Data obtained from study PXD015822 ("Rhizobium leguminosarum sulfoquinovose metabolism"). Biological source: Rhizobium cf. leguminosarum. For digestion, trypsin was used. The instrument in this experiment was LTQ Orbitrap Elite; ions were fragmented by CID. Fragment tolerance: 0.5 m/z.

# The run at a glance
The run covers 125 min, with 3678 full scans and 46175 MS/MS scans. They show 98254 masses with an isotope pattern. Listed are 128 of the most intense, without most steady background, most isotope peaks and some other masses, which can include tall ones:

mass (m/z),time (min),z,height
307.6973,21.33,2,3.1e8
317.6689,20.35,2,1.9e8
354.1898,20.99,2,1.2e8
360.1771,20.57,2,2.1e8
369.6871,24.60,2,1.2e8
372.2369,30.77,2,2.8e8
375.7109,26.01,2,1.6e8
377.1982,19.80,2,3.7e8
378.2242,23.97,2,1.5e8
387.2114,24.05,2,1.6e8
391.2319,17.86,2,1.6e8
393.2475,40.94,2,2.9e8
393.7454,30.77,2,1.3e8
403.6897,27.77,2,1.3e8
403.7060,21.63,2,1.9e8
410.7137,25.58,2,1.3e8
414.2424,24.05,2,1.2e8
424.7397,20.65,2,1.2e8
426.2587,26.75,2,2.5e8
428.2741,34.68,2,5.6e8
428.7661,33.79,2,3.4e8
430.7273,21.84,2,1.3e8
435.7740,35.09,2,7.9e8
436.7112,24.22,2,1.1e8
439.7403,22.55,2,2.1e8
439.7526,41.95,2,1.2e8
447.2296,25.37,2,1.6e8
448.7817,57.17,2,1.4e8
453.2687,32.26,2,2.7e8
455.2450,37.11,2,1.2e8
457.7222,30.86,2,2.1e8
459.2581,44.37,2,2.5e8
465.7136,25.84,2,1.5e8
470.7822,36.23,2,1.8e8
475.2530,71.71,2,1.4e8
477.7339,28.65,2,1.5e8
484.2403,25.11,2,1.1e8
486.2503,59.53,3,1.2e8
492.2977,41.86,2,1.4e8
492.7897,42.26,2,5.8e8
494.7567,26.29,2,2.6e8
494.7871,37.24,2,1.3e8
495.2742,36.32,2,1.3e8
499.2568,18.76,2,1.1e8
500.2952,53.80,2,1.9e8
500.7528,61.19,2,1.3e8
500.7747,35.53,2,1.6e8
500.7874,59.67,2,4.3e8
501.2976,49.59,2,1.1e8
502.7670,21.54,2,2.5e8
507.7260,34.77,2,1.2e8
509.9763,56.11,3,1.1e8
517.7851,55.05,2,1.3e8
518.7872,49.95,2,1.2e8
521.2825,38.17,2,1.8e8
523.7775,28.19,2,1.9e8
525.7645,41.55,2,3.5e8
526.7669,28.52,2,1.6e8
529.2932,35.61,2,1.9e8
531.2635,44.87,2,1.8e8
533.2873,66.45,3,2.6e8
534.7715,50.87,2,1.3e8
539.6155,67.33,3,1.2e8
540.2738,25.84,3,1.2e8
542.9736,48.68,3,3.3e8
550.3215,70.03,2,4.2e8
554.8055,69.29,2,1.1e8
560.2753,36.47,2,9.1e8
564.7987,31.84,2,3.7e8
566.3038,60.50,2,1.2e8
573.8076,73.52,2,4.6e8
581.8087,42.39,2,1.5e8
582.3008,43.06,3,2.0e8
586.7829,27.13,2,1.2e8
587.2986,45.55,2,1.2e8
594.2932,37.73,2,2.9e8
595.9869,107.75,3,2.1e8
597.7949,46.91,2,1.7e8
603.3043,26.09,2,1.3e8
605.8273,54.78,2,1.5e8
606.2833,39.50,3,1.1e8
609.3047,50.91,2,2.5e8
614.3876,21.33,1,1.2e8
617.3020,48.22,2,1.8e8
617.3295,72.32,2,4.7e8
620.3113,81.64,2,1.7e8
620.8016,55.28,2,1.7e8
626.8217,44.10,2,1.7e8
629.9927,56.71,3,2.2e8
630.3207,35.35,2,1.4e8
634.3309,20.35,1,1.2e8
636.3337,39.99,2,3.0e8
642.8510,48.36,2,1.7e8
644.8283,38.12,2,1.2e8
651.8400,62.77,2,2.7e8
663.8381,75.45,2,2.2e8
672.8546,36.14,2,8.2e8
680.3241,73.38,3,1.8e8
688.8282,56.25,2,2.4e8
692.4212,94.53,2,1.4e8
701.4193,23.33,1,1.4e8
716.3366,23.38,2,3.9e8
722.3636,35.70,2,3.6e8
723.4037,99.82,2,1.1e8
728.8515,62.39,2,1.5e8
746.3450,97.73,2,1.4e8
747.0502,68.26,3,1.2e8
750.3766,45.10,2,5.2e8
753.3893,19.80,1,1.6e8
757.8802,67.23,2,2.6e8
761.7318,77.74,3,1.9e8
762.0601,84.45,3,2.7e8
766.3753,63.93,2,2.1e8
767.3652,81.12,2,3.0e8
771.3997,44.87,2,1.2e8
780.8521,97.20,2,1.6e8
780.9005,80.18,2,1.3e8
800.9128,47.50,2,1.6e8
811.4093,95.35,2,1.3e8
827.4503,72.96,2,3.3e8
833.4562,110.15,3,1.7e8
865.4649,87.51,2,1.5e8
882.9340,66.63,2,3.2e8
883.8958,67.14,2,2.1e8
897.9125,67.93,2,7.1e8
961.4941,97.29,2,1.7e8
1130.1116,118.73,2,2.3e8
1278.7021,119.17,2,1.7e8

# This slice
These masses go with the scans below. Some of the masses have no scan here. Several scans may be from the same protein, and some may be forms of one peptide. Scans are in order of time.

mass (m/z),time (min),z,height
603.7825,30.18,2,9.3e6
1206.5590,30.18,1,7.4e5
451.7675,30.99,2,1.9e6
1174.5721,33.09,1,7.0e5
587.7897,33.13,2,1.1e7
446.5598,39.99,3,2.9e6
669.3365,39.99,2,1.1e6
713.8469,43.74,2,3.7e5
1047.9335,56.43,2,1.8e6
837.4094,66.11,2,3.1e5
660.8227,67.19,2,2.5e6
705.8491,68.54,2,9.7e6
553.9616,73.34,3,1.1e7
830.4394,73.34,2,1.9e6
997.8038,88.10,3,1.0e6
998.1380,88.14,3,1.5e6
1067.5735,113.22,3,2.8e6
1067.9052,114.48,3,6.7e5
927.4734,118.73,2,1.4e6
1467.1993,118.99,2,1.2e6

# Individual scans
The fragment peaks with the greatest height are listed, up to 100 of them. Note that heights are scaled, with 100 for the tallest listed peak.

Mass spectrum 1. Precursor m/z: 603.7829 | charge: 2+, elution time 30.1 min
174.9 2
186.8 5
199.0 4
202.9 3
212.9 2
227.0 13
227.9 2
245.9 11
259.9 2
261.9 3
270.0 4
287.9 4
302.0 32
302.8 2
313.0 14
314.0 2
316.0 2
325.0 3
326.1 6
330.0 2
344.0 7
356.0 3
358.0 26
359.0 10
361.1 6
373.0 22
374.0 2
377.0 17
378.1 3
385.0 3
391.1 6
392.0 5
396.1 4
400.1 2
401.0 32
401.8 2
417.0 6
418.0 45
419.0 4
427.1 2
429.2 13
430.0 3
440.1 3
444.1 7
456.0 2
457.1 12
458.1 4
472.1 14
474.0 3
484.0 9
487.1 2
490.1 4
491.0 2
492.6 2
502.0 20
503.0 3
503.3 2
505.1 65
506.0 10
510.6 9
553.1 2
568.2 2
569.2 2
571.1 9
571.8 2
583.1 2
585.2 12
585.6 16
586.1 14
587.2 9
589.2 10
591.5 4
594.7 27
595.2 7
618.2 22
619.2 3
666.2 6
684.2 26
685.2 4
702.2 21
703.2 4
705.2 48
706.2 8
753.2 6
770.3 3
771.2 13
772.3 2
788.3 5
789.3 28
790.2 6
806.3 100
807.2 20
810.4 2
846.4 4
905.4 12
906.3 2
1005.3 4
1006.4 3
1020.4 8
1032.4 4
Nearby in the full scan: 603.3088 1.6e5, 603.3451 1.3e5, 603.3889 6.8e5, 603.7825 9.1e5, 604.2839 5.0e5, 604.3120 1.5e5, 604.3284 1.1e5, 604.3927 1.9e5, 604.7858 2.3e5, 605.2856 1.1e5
Peptide candidates: {"DADVTSLSGGER": "99%"}
Source protein: Energy-dependent translational throttle protein EttA (ettA, A0A7Y2W617, Rhizobium laguerreae)
Assigned peaks:
- y3+, 361.1
- y4+, 418.0
- y5+, 505.1
- y6+, 618.2
- y7+, 705.2
- y8+, 806.3
- y9+, 905.4
- y10+, 1020.4
- y10++, 510.6
- b3+, 302.0
- b4+, 401.0
- b5+, 502.0
- b6+, 589.2
- b7+, 702.2
- b8+, 789.3
- b9+, 846.4
- b11+, 1032.4
- y4-H2O+, 400.1
- y5-H2O+, 487.1
- y8-H2O+, 788.3
- b5-H2O+, 484.0
- b6-H2O+, 571.1
- b7-H2O+, 684.2
- b8-H2O+, 771.2
- a4+, 373.0
- a5+, 474.0
- p-H2O++, 594.7
- y4+ 13C, 419.0
- b5+ 13C, 503.0
- y5+ 13C, 506.0
- y6+ 13C, 619.2
- b7-H2O+ 13C, 685.2
- b7+ 13C, 703.2
- y7+ 13C, 706.2
- b8-H2O+ 13C, 772.3
- b8+ 13C, 790.2
- y8+ 13C, 807.2
- y9+ 13C, 906.3

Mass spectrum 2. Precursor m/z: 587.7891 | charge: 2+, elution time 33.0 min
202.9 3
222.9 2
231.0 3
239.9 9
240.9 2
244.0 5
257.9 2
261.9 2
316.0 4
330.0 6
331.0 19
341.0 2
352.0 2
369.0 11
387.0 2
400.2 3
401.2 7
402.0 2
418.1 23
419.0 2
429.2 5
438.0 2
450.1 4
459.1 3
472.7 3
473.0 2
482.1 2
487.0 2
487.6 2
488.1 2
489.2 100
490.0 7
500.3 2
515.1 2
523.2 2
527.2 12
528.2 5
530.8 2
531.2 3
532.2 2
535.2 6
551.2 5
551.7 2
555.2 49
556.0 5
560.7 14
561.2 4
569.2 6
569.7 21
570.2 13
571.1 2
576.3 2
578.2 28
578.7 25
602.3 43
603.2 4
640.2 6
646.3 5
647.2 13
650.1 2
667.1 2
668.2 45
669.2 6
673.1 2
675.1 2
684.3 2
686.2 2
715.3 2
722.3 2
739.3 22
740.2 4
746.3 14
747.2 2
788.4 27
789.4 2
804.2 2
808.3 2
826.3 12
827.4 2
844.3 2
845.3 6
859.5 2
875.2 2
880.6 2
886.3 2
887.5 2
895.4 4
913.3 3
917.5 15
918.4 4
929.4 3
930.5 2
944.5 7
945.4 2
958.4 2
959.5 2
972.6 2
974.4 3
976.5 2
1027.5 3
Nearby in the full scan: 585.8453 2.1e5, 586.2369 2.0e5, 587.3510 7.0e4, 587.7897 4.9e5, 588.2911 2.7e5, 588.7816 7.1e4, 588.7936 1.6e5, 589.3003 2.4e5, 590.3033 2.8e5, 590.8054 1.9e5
Peptide candidates: {"EQEWIASSPK": "99%"}
Source protein: Energy-dependent translational throttle protein EttA (ettA, A0A7Y2W617, Rhizobium laguerreae)
Assigned peaks:
- y3+, 331.0
- y4+, 418.1
- y5+, 489.2
- y6+, 602.3
- y7+, 788.4
- y8+, 917.5
- y9++, 523.2
- b3+, 387.0
- y4-H2O+, 400.2
- y4-NH3+, 401.2
- y9-H2O+, 1027.5
- b2-H2O+, 239.9
- b3-H2O+, 369.0
- b4-H2O+, 555.2
- b5-H2O+, 668.2
- b6-H2O+, 739.3
- b7-H2O+, 826.3
- b8-H2O+, 913.3
- p-H2O++, 578.7
- y4-NH3+ 13C, 402.0
- y4+ 13C, 419.0
- y5+ 13C, 490.0
- b4-H2O+ 13C, 556.0
- y6+ 13C, 603.2
- y7+ 13C, 789.4
- b7-H2O+ 13C, 827.4
- y8+ 13C, 918.4

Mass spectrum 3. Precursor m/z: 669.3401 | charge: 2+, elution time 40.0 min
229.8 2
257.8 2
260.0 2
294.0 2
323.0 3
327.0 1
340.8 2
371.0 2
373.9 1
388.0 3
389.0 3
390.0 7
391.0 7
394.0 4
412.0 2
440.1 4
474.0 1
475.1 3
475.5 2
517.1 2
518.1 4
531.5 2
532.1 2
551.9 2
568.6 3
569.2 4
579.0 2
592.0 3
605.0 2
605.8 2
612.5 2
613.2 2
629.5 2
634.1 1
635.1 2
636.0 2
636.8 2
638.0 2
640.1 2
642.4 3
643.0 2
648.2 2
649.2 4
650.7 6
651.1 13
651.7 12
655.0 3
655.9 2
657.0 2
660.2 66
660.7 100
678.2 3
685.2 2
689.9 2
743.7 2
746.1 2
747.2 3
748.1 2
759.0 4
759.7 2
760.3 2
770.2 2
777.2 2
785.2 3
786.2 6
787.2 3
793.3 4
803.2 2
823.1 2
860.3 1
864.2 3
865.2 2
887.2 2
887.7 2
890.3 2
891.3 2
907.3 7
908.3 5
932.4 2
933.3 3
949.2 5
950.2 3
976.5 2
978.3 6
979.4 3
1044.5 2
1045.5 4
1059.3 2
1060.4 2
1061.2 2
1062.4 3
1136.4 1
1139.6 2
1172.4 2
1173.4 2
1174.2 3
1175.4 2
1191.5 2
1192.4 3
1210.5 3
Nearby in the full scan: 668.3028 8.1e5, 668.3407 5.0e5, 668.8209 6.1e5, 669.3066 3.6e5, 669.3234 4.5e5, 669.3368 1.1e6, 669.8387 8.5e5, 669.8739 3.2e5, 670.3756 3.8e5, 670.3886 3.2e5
Peptide candidates: {"QFIYHMSGLNK": "90%"}
Source protein: Energy-dependent translational throttle protein EttA (ettA, A0A7Y2W617, Rhizobium laguerreae)
Assigned peaks:
- y5+, 518.1
- y6+, 649.2
- y7+, 786.2
- y8+, 949.2
- y8++, 475.1
- y9+, 1062.4
- b7+, 907.3
- y8-NH3+, 932.4
- y9-NH3+, 1045.5
- y10-NH3+, 1192.4
- b3-H2O+, 371.0
- b6-NH3+, 803.2
- b9-H2O+, 1059.3
- b9-NH3+, 1060.4
- p-H2O++, 660.2
- y7+ 13C, 787.2
- b7+ 13C, 908.3
- y8+ 13C, 950.2

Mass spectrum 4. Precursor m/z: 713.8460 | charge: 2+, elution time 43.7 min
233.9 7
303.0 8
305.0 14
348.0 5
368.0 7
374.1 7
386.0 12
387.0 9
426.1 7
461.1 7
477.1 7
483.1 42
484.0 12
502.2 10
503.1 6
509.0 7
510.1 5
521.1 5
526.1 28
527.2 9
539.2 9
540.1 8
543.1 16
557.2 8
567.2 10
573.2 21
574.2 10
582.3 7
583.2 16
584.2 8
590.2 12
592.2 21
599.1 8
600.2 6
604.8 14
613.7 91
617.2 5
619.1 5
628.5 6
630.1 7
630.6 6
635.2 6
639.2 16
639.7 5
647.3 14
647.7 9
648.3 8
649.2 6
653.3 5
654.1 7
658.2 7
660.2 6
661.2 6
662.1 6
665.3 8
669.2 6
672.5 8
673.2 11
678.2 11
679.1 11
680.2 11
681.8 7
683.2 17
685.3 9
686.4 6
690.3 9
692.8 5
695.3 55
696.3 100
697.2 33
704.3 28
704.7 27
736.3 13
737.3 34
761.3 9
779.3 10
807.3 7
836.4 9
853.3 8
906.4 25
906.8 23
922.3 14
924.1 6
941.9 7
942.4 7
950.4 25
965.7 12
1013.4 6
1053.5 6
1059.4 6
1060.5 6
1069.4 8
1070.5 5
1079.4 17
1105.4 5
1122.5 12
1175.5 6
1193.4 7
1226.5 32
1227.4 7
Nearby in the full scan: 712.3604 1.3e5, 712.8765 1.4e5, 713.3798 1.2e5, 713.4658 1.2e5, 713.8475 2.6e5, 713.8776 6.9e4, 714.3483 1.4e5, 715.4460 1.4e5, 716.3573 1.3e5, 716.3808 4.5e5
Peptide candidates: {"TVFENVM[Oxidation]EGVASK": "99%"}
Source protein: Energy-dependent translational throttle protein EttA (ettA, A0A7Y2W617, Rhizobium laguerreae)
Assigned peaks:
- y3+, 305.0
- y5+, 461.1
- y6+, 590.2
- y7+, 737.3
- y8+, 836.4
- y9+, 950.4
- y10+, 1079.4
- y11+, 1226.5
- y11++, 613.7
- b4+, 477.1
- b6+, 690.3
- b10+, 1122.5
- b11+, 1193.4
- b6-NH3+, 673.2
- b10-NH3+, 1105.4
- b11-H2O+, 1175.5
- b5-H2O+ or y6-NH3+, 573.2
- p-H2O++, 704.7
- y11+ 13C, 1227.4

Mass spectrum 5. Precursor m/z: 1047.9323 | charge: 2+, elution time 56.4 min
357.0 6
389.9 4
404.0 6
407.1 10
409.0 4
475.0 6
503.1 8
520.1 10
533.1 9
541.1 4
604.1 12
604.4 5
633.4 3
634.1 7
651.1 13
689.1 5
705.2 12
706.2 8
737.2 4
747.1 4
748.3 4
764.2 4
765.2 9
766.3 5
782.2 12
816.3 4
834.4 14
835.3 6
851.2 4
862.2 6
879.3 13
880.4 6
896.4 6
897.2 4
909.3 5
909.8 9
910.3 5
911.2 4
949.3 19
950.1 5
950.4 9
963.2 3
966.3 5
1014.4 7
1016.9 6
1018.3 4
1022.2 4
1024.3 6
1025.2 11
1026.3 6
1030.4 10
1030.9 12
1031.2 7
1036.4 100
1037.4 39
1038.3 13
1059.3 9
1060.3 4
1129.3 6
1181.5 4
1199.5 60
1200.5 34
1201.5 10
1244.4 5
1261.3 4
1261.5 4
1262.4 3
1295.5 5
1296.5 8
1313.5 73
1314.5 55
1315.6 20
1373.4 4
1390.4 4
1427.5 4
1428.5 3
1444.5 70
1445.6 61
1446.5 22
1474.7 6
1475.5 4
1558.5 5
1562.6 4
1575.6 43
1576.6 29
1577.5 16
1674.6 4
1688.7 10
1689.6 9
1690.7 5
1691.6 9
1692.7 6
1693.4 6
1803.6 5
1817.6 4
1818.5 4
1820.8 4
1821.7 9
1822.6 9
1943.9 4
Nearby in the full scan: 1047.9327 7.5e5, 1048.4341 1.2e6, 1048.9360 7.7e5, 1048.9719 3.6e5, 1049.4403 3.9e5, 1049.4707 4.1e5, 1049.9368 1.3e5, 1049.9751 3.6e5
Peptide candidates: {"YNELMMNYSDETAEEGAK": "99%"}
Source protein: Energy-dependent translational throttle protein EttA (ettA, A0A7Y2W617, Rhizobium laguerreae)
Assigned peaks:
- y4+, 404.0
- y5+, 533.1
- y6+, 604.1
- y7+, 705.2
- y8+, 834.4
- y9+, 949.3
- y10+, 1036.4
- y11+, 1199.5
- y12+, 1313.5
- y13+, 1444.5
- y14+, 1575.6
- y15+, 1688.7
- y16+, 1817.6
- y16++, 909.8
- b3+, 407.1
- b4+, 520.1
- b5+, 651.1
- b6+, 782.2
- b7+, 896.4
- b8+, 1059.3
- b10+, 1261.5
- b11+, 1390.4
- b13+, 1562.6
- b14+, 1691.6
- y8-H2O+, 816.3
- y10-H2O+, 1018.3
- y11-H2O+, 1181.5
- y12-H2O+, 1295.5
- y12-NH3+, 1296.5
- y13-NH3+, 1427.5
- y14-NH3+, 1558.5
- b4-NH3+, 503.1
- b5-H2O+, 633.4
- b5-NH3+, 634.1
- b6-H2O+, 764.2
- b6-NH3+, 765.2
- b7-NH3+, 879.3
- b9-NH3+, 1129.3
- b10-NH3+, 1244.4
- b11-NH3+, 1373.4
- b14-NH3+, 1674.6
- b15-NH3+, 1803.6
- b6-NH3+ 13C, 766.3
- y8+ 13C, 835.3
- b7-NH3+ 13C, 880.4
- y10+ 13C, 1037.4
- b8+ 13C, 1060.3
- y11+ 13C, 1200.5
- b10+ 13C, 1262.4
- y12+ 13C, 1314.5
- y13-NH3+ 13C, 1428.5
- y13+ 13C, 1445.6
- y14+ 13C, 1576.6
- y15+ 13C, 1689.6
- b14+ 13C, 1692.7
- y16+ 13C, 1818.5

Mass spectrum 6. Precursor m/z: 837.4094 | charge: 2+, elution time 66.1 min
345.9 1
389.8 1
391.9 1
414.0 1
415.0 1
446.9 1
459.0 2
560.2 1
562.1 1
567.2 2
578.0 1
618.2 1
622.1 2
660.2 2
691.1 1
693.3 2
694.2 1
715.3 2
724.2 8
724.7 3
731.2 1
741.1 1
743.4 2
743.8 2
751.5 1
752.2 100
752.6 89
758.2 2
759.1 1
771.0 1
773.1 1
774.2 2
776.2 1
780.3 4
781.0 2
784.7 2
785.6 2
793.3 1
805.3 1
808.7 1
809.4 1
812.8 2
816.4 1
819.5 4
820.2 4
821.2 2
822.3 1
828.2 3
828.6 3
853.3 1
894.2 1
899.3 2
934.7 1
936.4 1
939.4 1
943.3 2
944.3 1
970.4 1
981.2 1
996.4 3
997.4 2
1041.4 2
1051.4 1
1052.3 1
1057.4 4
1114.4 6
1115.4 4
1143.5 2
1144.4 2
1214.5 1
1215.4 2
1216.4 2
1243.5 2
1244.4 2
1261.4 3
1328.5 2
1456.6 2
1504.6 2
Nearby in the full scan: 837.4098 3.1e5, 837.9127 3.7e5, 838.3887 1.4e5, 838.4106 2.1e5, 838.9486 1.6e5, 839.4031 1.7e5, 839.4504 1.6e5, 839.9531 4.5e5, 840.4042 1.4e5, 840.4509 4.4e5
Peptide candidates: {"GIPYEGNYSAYLQAK": "99%"}
Source protein: Energy-dependent translational throttle protein EttA (ettA, A0A7Y2W617, Rhizobium laguerreae)
Assigned peaks:
- y7+, 780.3
- y9+, 1057.4
- y10+, 1114.4
- y11+, 1243.5
- y13++, 752.2
- b11+, 1215.4
- p-H2O++, 828.2
- y10+ 13C, 1115.4
- b11+ 13C, 1216.4

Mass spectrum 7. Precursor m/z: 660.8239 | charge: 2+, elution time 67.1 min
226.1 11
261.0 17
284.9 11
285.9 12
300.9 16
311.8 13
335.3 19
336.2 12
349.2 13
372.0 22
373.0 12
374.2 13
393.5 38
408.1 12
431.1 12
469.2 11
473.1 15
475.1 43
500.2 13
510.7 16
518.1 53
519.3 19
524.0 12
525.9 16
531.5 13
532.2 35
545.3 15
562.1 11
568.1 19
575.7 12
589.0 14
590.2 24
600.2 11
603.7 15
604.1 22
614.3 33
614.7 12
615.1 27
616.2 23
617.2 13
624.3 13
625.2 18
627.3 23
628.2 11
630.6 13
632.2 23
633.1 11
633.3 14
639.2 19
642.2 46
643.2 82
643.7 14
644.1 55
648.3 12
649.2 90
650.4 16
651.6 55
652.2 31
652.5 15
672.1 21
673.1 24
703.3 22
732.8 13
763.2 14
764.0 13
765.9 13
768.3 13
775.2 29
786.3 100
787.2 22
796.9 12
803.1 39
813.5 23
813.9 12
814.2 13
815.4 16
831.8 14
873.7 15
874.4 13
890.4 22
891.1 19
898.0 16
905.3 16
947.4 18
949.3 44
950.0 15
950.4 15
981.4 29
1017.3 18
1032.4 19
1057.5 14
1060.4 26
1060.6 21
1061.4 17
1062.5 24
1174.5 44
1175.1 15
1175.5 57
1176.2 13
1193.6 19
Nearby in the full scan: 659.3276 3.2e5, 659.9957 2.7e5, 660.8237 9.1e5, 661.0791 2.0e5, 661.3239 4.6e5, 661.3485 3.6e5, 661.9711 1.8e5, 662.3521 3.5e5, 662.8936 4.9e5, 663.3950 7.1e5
Relative to scan 3, this peptide measures about 17.03 Da lighter. Recurring here: scan 3's y5+, y6+, y7+, y8+, y8++ and y9+. Moved by the same mass: that scan's b7+ to 890.4.
Peptide candidates: {"[Gln->pyro-Glu]-QFIYHMSGLNK": "99%"}
Source protein: Energy-dependent translational throttle protein EttA (ettA, A0A7Y2W617, Rhizobium laguerreae)
Assigned peaks:
- y2+, 261.0
- y3+, 374.2
- y4+, 431.1
- y5+, 518.1
- y6+, 649.2
- y7+, 786.3
- y7++, 393.5
- y8+, 949.3
- y8++, 475.1
- y9+, 1062.5
- y9++, 532.2
- b3+, 372.0
- b5+, 672.1
- b6+, 803.1
- b7+, 890.4
- b9+, 1060.4
- b10+, 1174.5
- y5-H2O+, 500.2
- y6-NH3+, 632.2
- y7-H2O+, 768.3
- p-H2O++, 651.6
- y5+ 13C, 519.3
- y6-NH3+ 13C, 633.1
- y6+ 13C, 650.4
- y7+ 13C, 787.2

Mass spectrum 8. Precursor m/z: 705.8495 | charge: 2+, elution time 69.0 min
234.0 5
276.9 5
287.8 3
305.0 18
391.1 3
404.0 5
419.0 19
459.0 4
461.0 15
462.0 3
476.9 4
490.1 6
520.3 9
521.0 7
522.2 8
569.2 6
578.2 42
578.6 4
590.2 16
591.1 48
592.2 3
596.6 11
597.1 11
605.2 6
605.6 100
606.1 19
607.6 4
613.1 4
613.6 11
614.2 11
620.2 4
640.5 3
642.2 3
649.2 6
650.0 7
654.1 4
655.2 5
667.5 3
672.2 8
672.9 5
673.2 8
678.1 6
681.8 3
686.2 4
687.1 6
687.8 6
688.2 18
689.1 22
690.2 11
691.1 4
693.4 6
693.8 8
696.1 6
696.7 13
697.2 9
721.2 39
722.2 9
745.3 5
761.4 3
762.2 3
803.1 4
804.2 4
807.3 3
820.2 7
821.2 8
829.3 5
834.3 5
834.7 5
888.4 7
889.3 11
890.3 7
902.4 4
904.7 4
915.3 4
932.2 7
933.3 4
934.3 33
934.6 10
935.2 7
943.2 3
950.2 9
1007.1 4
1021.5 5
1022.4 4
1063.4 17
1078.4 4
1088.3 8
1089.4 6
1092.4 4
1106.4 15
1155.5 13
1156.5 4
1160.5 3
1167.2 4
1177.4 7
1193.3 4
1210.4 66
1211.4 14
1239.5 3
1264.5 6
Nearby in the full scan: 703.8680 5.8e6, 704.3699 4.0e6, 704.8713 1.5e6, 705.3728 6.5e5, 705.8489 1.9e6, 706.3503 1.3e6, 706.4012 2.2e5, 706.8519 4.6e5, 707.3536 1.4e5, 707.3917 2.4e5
Relative to scan 4, the neutral mass is about 15.99 Da lighter. The peaks in common include scan 4's y3+, y5+ and y6+. Shifted by that mass: that scan's b10+ to 1106.4, b11+ to 1177.4, y7+ to 721.2, y8+ to 820.2, y9+ to 934.3.
Peptide candidates: {"TVFENVMEGVASK": "99%"}
Source protein: Energy-dependent translational throttle protein EttA (ettA, A0A7Y2W617, Rhizobium laguerreae)
Assigned peaks:
- y2+, 234.0
- y3+, 305.0
- y4+, 404.0
- y5+, 461.0
- y6+, 590.2
- y7+, 721.2
- y8+, 820.2
- y9+, 934.3
- y10+, 1063.4
- y11+, 1210.4
- y11++, 605.6
- b5+, 591.1
- b7+, 821.2
- b8+, 950.2
- b10+, 1106.4
- b11+, 1177.4
- b12+, 1264.5
- b6-H2O+, 672.2
- b6-NH3+, 673.2
- b7-NH3+, 804.2
- b8-H2O+, 932.2
- b10-H2O+, 1088.3
- a10+, 1078.4
- p-H2O++, 696.7
- y5+ 13C, 462.0
- b5+ 13C, 592.2
- y7+ 13C, 722.2
- y11+ 13C, 1211.4

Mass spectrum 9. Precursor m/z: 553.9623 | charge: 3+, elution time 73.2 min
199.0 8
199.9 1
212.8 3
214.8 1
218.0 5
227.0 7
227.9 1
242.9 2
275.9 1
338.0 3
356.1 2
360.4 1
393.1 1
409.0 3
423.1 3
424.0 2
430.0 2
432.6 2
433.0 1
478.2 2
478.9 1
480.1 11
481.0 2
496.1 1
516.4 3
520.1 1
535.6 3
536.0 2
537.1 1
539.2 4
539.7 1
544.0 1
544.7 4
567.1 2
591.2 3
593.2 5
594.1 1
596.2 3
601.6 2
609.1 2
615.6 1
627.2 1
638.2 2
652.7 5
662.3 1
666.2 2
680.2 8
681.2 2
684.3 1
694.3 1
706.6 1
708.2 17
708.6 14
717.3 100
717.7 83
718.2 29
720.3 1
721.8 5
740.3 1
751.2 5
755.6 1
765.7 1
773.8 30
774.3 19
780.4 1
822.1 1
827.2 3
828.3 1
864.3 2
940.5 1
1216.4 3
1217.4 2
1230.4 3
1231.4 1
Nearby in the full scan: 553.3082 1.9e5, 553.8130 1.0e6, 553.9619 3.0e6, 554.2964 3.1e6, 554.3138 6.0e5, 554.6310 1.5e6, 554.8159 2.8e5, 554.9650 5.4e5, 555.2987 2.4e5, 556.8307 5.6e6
Peptide candidates: {"ILENIHLSFYPDAK": "99%"}
Source protein: Energy-dependent translational throttle protein EttA (ettA, A0A7Y2W617, Rhizobium laguerreae)
Assigned peaks:
- y2+, 218.0
- y4+, 430.0
- y5+, 593.2
- y7+, 827.2
- y9++, 539.2
- y11++, 652.7
- y12++, 717.3
- y13++, 773.8
- b2+, 227.0
- b3+, 356.1
- b10+, 1230.4
- b12++, 721.8
- y12-H2O++, 708.2
- b3-H2O+, 338.0
- a2+, 199.0
- y5+ 13C, 594.1
- y7+ 13C, 828.3
- b10+ 13C, 1231.4

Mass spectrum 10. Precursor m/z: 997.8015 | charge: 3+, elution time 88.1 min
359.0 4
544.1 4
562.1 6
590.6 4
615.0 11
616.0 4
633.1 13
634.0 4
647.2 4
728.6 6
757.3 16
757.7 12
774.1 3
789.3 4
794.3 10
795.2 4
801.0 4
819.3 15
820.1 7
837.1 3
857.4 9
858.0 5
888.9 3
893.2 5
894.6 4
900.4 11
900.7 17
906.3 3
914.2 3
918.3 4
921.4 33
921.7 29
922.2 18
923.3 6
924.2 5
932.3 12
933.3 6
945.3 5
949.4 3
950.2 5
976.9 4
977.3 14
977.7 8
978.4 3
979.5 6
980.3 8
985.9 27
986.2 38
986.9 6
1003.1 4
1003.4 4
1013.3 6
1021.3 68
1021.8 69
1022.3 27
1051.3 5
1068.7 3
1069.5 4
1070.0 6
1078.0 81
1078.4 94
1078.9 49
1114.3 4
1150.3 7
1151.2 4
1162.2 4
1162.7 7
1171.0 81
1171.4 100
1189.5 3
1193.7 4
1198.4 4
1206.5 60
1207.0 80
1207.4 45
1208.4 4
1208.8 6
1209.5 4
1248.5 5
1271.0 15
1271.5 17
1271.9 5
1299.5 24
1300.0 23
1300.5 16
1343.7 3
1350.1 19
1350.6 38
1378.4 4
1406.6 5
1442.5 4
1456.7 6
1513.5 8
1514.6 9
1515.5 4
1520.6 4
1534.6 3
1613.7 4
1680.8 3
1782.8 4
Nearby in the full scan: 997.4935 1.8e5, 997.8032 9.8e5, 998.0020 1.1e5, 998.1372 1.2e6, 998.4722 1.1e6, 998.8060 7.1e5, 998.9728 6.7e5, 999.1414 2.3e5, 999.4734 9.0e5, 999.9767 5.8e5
Peptide candidates: {"EYTGEAWLAEGATVGYLEQEPHLDANK": "99%"}
Source protein: Energy-dependent translational throttle protein EttA (ettA, A0A7Y2W617, Rhizobium laguerreae)
Assigned peaks:
- y7+, 794.3
- y9+, 1051.3
- y11++, 647.2
- y12+, 1456.7
- y13+, 1513.5
- y13++, 757.3
- y15++, 857.4
- y17++, 921.4
- y18++, 986.2
- y19++, 1021.8
- y20++, 1078.4
- y21++, 1171.4
- y22++, 1207.0
- y23++, 1271.5
- y24++, 1299.5
- y25++, 1350.6
- y25+++, 900.7
- b7+, 837.1
- b8+, 950.2
- b10+, 1150.3
- b5-H2O+, 562.1
- b6-H2O+, 633.1
- b7-H2O+, 819.3
- b8-H2O+, 932.3
- b9-H2O+, 1003.4
- b11-H2O+, 1189.5
- y18-H2O++ or y18-NH3++, 977.3
- b6-H2O+ 13C, 634.0
- y7+ 13C, 795.2
- b7-H2O+ 13C, 820.1
- b8-H2O+ 13C, 933.3
- b10+ 13C, 1151.2
- y13+ 13C, 1514.6

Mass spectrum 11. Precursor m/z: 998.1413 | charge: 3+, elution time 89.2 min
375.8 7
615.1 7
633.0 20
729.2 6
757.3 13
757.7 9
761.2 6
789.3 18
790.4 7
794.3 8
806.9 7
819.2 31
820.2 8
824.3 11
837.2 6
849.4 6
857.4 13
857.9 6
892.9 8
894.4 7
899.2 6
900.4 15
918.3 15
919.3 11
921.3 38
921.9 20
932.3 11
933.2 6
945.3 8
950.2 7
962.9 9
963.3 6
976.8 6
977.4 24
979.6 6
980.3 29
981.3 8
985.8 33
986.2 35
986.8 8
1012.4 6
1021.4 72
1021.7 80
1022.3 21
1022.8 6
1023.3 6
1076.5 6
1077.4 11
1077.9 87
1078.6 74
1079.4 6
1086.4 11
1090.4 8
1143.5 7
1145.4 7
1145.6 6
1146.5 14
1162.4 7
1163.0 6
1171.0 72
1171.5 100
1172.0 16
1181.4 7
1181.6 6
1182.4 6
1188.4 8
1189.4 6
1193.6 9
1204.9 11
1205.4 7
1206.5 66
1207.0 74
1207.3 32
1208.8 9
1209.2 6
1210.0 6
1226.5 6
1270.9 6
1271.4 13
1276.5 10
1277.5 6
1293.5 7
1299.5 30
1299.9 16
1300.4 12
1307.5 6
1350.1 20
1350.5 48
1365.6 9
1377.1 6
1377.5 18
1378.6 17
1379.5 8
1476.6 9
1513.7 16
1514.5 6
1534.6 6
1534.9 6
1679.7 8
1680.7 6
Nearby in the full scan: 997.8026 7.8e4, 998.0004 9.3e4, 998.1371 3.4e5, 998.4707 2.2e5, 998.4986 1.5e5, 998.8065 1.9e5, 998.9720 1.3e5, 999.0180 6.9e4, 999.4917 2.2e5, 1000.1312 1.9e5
Peptide candidates: {"EYTGEAWLAEGATVGYLEQEPHLDANK with an M+1 precursor": "99%"}
Source protein: Energy-dependent translational throttle protein EttA (ettA, A0A7Y2W617, Rhizobium laguerreae)
Assigned peaks:
- y7+, 794.3
- y13+, 1513.7
- y13++, 757.3
- y14++, 806.9
- y15++, 857.4
- y16++, 892.9
- y17++, 921.3
- y18++, 986.2
- y19++, 1021.7
- y20++, 1077.9
- y21++, 1171.5
- y22++, 1207.0
- y23++, 1271.4
- y24++, 1299.5
- y25++, 1350.5
- b7+, 837.2
- y11-NH3+, 1276.5
- b7-H2O+, 819.2
- b8-H2O+, 932.3
- b7-H2O+ 13C, 820.2
- b8-H2O+ 13C, 933.2
- y11-NH3+ 13C, 1277.5
- y13+ 13C, 1514.5

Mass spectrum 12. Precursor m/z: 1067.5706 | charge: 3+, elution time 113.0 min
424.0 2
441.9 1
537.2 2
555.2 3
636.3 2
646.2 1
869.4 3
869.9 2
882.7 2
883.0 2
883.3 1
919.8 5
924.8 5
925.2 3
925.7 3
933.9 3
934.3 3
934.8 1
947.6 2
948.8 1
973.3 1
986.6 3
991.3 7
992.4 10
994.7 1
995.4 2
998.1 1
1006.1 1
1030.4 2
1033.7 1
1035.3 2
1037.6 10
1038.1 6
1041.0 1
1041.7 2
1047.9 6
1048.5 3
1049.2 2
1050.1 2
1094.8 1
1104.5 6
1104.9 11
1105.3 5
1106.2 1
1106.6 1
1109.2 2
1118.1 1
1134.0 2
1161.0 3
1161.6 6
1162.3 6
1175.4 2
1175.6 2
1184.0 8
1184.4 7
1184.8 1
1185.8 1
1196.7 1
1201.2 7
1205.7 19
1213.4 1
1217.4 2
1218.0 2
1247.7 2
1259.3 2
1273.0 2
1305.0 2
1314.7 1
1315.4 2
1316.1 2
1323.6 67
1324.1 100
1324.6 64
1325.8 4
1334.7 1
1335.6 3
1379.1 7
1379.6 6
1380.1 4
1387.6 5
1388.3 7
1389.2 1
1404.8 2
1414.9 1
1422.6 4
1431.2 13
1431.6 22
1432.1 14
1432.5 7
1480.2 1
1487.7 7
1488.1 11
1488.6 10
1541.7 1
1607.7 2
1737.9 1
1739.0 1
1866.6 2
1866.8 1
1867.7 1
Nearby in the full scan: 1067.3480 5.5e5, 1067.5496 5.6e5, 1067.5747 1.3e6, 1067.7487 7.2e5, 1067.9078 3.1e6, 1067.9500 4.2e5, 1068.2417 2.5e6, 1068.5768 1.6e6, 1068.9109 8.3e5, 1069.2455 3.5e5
Peptide candidates: {"LLLSQPDLLLLDEPTNHLDAETIAWLEK": "90%"}
Source protein: Energy-dependent translational throttle protein EttA (ettA, A0A7Y2W617, Rhizobium laguerreae)
Assigned peaks:
- y10+, 1175.4
- y15++, 869.4
- y16++, 933.9
- y18++, 1047.9
- y19++, 1104.9
- y20++, 1161.0
- y23++, 1324.1
- y25++, 1431.6
- y26++, 1488.1
- y26+++, 992.4
- b5+, 555.2
- b21-H2O++, 1162.3

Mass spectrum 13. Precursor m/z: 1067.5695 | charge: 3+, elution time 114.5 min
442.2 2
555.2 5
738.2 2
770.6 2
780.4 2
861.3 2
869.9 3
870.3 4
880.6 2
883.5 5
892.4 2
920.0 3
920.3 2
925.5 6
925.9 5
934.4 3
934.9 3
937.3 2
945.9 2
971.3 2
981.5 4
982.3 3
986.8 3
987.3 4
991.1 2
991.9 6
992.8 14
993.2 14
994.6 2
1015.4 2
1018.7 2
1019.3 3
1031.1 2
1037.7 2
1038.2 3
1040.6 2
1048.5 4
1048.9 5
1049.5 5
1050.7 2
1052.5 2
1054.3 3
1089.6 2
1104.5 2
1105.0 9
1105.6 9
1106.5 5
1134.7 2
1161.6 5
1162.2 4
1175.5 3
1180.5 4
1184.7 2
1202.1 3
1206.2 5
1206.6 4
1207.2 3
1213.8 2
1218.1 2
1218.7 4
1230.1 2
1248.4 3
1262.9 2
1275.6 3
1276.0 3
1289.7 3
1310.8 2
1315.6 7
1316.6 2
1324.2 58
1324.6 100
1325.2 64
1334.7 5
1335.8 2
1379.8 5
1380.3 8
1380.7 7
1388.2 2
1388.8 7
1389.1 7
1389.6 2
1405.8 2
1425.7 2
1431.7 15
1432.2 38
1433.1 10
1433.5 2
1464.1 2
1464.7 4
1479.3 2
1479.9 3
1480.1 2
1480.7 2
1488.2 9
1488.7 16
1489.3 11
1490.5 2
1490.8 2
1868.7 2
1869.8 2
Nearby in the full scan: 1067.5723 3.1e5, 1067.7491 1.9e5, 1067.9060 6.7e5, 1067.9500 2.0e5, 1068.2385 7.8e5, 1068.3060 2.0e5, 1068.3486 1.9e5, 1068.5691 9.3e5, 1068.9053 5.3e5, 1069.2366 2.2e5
The same precursor as scan 12. The peaks in common include scan 12's b5+, y10+, y19++ and y26++.
Peptide candidates: {"LLLSQPDLLLLDEPTNHLDAETIAWLEK": "60%"}
Source protein: Energy-dependent translational throttle protein EttA (ettA, A0A7Y2W617, Rhizobium laguerreae), if the peptide is right
Assigned peaks:
- y10+, 1175.5
- y19++, 1105.0
- y26++, 1488.2
- b5+, 555.2
- b8+, 880.6
- b9+, 993.2
- b12+, 1334.7
- b10-NH3+, 1089.6
- b12+ 13C, 1335.8

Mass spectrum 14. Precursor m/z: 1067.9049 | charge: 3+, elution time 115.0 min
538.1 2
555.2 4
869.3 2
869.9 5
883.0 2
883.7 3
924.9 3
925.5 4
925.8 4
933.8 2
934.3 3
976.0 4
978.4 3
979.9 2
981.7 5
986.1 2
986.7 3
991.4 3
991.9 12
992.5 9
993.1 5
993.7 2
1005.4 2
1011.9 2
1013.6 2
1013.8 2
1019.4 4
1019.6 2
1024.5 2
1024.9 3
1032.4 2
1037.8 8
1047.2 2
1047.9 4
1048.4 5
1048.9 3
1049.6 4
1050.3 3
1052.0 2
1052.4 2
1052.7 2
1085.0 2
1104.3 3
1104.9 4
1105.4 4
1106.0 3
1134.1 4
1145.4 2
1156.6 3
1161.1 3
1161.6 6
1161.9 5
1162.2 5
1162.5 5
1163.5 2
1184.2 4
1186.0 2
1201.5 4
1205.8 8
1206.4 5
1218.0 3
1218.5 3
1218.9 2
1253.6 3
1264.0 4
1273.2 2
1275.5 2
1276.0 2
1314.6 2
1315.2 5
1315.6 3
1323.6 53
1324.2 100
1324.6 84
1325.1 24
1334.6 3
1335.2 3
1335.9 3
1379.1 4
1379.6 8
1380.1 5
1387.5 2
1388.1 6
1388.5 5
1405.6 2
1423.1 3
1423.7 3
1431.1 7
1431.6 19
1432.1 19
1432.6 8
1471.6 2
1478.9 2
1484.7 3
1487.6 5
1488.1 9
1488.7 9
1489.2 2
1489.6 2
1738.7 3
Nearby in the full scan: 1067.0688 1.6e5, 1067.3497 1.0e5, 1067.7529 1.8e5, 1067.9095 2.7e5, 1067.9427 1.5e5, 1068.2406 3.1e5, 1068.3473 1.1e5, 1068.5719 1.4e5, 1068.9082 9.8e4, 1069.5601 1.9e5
Peptide candidates: {"LLLSQPDLLLLDEPTN[Deamidated]HLDAETIAWLEK": "90%"}
Source protein: Energy-dependent translational throttle protein EttA (ettA, A0A7Y2W617, Rhizobium laguerreae)
Assigned peaks:
- y15+, 1738.7
- y17++, 991.9
- y20++, 1161.6
- y23++, 1324.2
- y25++, 1431.6
- y26++, 1488.7

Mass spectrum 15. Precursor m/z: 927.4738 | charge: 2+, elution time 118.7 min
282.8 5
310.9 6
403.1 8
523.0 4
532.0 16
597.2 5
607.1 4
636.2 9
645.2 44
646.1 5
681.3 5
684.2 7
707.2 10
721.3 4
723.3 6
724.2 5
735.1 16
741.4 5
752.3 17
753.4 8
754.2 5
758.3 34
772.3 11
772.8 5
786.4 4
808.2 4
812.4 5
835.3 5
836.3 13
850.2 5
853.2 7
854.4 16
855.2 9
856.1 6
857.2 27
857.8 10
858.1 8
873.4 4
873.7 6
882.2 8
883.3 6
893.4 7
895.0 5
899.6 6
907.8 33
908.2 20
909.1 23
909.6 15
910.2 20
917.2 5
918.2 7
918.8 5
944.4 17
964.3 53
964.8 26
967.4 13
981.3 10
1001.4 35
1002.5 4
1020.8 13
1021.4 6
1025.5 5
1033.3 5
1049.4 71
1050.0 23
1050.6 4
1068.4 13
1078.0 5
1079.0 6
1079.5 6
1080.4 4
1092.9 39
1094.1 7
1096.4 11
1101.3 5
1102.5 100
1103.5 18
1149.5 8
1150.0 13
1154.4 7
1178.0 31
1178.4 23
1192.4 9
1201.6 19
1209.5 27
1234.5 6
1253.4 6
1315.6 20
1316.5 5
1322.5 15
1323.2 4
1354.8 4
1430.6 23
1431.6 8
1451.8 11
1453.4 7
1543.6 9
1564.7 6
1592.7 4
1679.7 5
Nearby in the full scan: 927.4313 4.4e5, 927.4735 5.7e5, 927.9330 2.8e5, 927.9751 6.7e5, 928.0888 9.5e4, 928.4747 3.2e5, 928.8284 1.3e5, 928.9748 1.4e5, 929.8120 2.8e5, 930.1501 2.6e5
Peptide candidates: {"YFLDNVTGWILELDR": "99%"}
Source protein: Energy-dependent translational throttle protein EttA (ettA, A0A7Y2W617, Rhizobium laguerreae)
Assigned peaks:
- y3+, 403.1
- y4+, 532.0
- y5+, 645.2
- y6+, 758.3
- y7+, 944.4
- y8+, 1001.4
- y9+, 1102.5
- y10+, 1201.6
- y11+, 1315.6
- y12+, 1430.6
- y13+, 1543.6
- y13++, 772.3
- b2+, 310.9
- b6+, 752.3
- b7+, 853.2
- b9+, 1096.4
- b10+, 1209.5
- b11+, 1322.5
- b12+, 1451.8
- b13+, 1564.7
- b14+, 1679.7
- y6-NH3+, 741.4
- b5-NH3+, 636.2
- b6-NH3+, 735.1
- b7-H2O+, 835.3
- b7-NH3+, 836.3
- b8-NH3+, 893.4
- b9-NH3+, 1079.5
- b10-NH3+, 1192.4
- a9+, 1068.4
- y5+ 13C, 646.1
- b6+ 13C, 753.4
- y8+ 13C, 1002.5
- b9-NH3+ 13C, 1080.4
- y9+ 13C, 1103.5
- y11+ 13C, 1316.5
- y12+ 13C, 1431.6

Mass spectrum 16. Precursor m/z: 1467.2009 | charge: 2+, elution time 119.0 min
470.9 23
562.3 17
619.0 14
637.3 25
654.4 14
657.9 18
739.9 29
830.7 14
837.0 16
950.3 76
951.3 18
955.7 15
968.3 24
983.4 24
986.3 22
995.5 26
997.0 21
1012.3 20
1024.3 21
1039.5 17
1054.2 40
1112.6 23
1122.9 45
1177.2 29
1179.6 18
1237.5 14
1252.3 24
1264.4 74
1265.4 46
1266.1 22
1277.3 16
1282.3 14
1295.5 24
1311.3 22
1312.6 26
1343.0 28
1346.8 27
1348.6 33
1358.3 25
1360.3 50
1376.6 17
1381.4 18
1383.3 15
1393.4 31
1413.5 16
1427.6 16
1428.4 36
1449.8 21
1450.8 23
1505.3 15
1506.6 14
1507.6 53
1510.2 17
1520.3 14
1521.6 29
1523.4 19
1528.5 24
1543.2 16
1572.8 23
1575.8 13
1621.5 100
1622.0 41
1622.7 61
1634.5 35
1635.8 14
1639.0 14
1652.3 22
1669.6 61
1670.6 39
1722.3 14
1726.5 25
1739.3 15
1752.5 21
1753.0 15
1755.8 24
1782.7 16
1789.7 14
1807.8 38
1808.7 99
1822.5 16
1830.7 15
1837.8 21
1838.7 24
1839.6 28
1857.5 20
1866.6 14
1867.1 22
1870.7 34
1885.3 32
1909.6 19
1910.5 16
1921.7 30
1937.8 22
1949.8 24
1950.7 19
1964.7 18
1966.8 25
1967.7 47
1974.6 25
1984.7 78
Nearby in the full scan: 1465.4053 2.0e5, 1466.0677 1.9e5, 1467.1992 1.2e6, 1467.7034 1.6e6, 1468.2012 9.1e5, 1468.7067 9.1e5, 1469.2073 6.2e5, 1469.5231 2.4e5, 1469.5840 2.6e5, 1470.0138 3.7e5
Peptide candidates: {"LQDVIDSQNLWDLESQVEMAMEALR": "90%"}
Source protein: Energy-dependent translational throttle protein EttA (ettA, A0A7Y2W617, Rhizobium laguerreae)
Assigned peaks:
- y5+, 619.0
- y8+, 950.3
- y10+, 1177.2
- y11+, 1264.4
- y12+, 1393.4
- y13+, 1506.6
- y14+, 1621.5
- y15+, 1807.8
- b11+, 1312.6
- b12+, 1427.6
- b14+, 1669.6
- y15-H2O+, 1789.7
- b11-NH3+, 1295.5
- b16-H2O+, 1866.6
- b17-NH3+, 1966.8
- y8+ 13C, 951.3
- y11+ 13C, 1265.4
- b14+ 13C, 1670.6

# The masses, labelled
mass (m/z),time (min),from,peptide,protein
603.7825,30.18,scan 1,DADVTSLSGGER,ettA
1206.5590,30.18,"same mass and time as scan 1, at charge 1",DADVTSLSGGER,ettA
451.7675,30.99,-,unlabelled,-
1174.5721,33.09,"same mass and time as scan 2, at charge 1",EQEWIASSPK,ettA
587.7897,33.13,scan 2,EQEWIASSPK,ettA
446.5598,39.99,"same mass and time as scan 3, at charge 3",QFIYHMSGLNK,ettA
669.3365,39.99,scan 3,QFIYHMSGLNK,ettA
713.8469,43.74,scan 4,TVFENVM[Oxidation]EGVASK,ettA
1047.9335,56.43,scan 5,YNELMMNYSDETAEEGAK,ettA
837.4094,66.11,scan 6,GIPYEGNYSAYLQAK,ettA
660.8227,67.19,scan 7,[Gln->pyro-Glu]-QFIYHMSGLNK,ettA
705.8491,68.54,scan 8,TVFENVMEGVASK,ettA
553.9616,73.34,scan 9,ILENIHLSFYPDAK,ettA
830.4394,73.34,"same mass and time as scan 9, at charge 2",ILENIHLSFYPDAK,ettA
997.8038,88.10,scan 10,EYTGEAWLAEGATVGYLEQEPHLDANK,ettA
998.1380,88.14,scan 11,EYTGEAWLAEGATVGYLEQEPHLDANK with an M+1 precursor,ettA
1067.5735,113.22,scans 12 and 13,LLLSQPDLLLLDEPTNHLDAETIAWLEK,ettA
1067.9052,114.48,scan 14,LLLSQPDLLLLDEPTN[Deamidated]HLDAETIAWLEK,ettA
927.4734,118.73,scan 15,YFLDNVTGWILELDR,ettA
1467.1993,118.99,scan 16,LQDVIDSQNLWDLESQVEMAMEALR,ettA

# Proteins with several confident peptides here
- Scans 1, 2, 3, 4, 5, 6, 7, 8, 9, 10, 11, 12, 14, 15 and 16: 11 peptides of Energy-dependent translational throttle protein EttA (ettA, A0A7Y2W617, Rhizobium laguerreae). These scans cover residues 4-14, 21-34, 58-97, 104-146, 151-162, 170-197, 214-228, 231-245 and 266-275 of its 549 residues. Scan 13 may belong here too.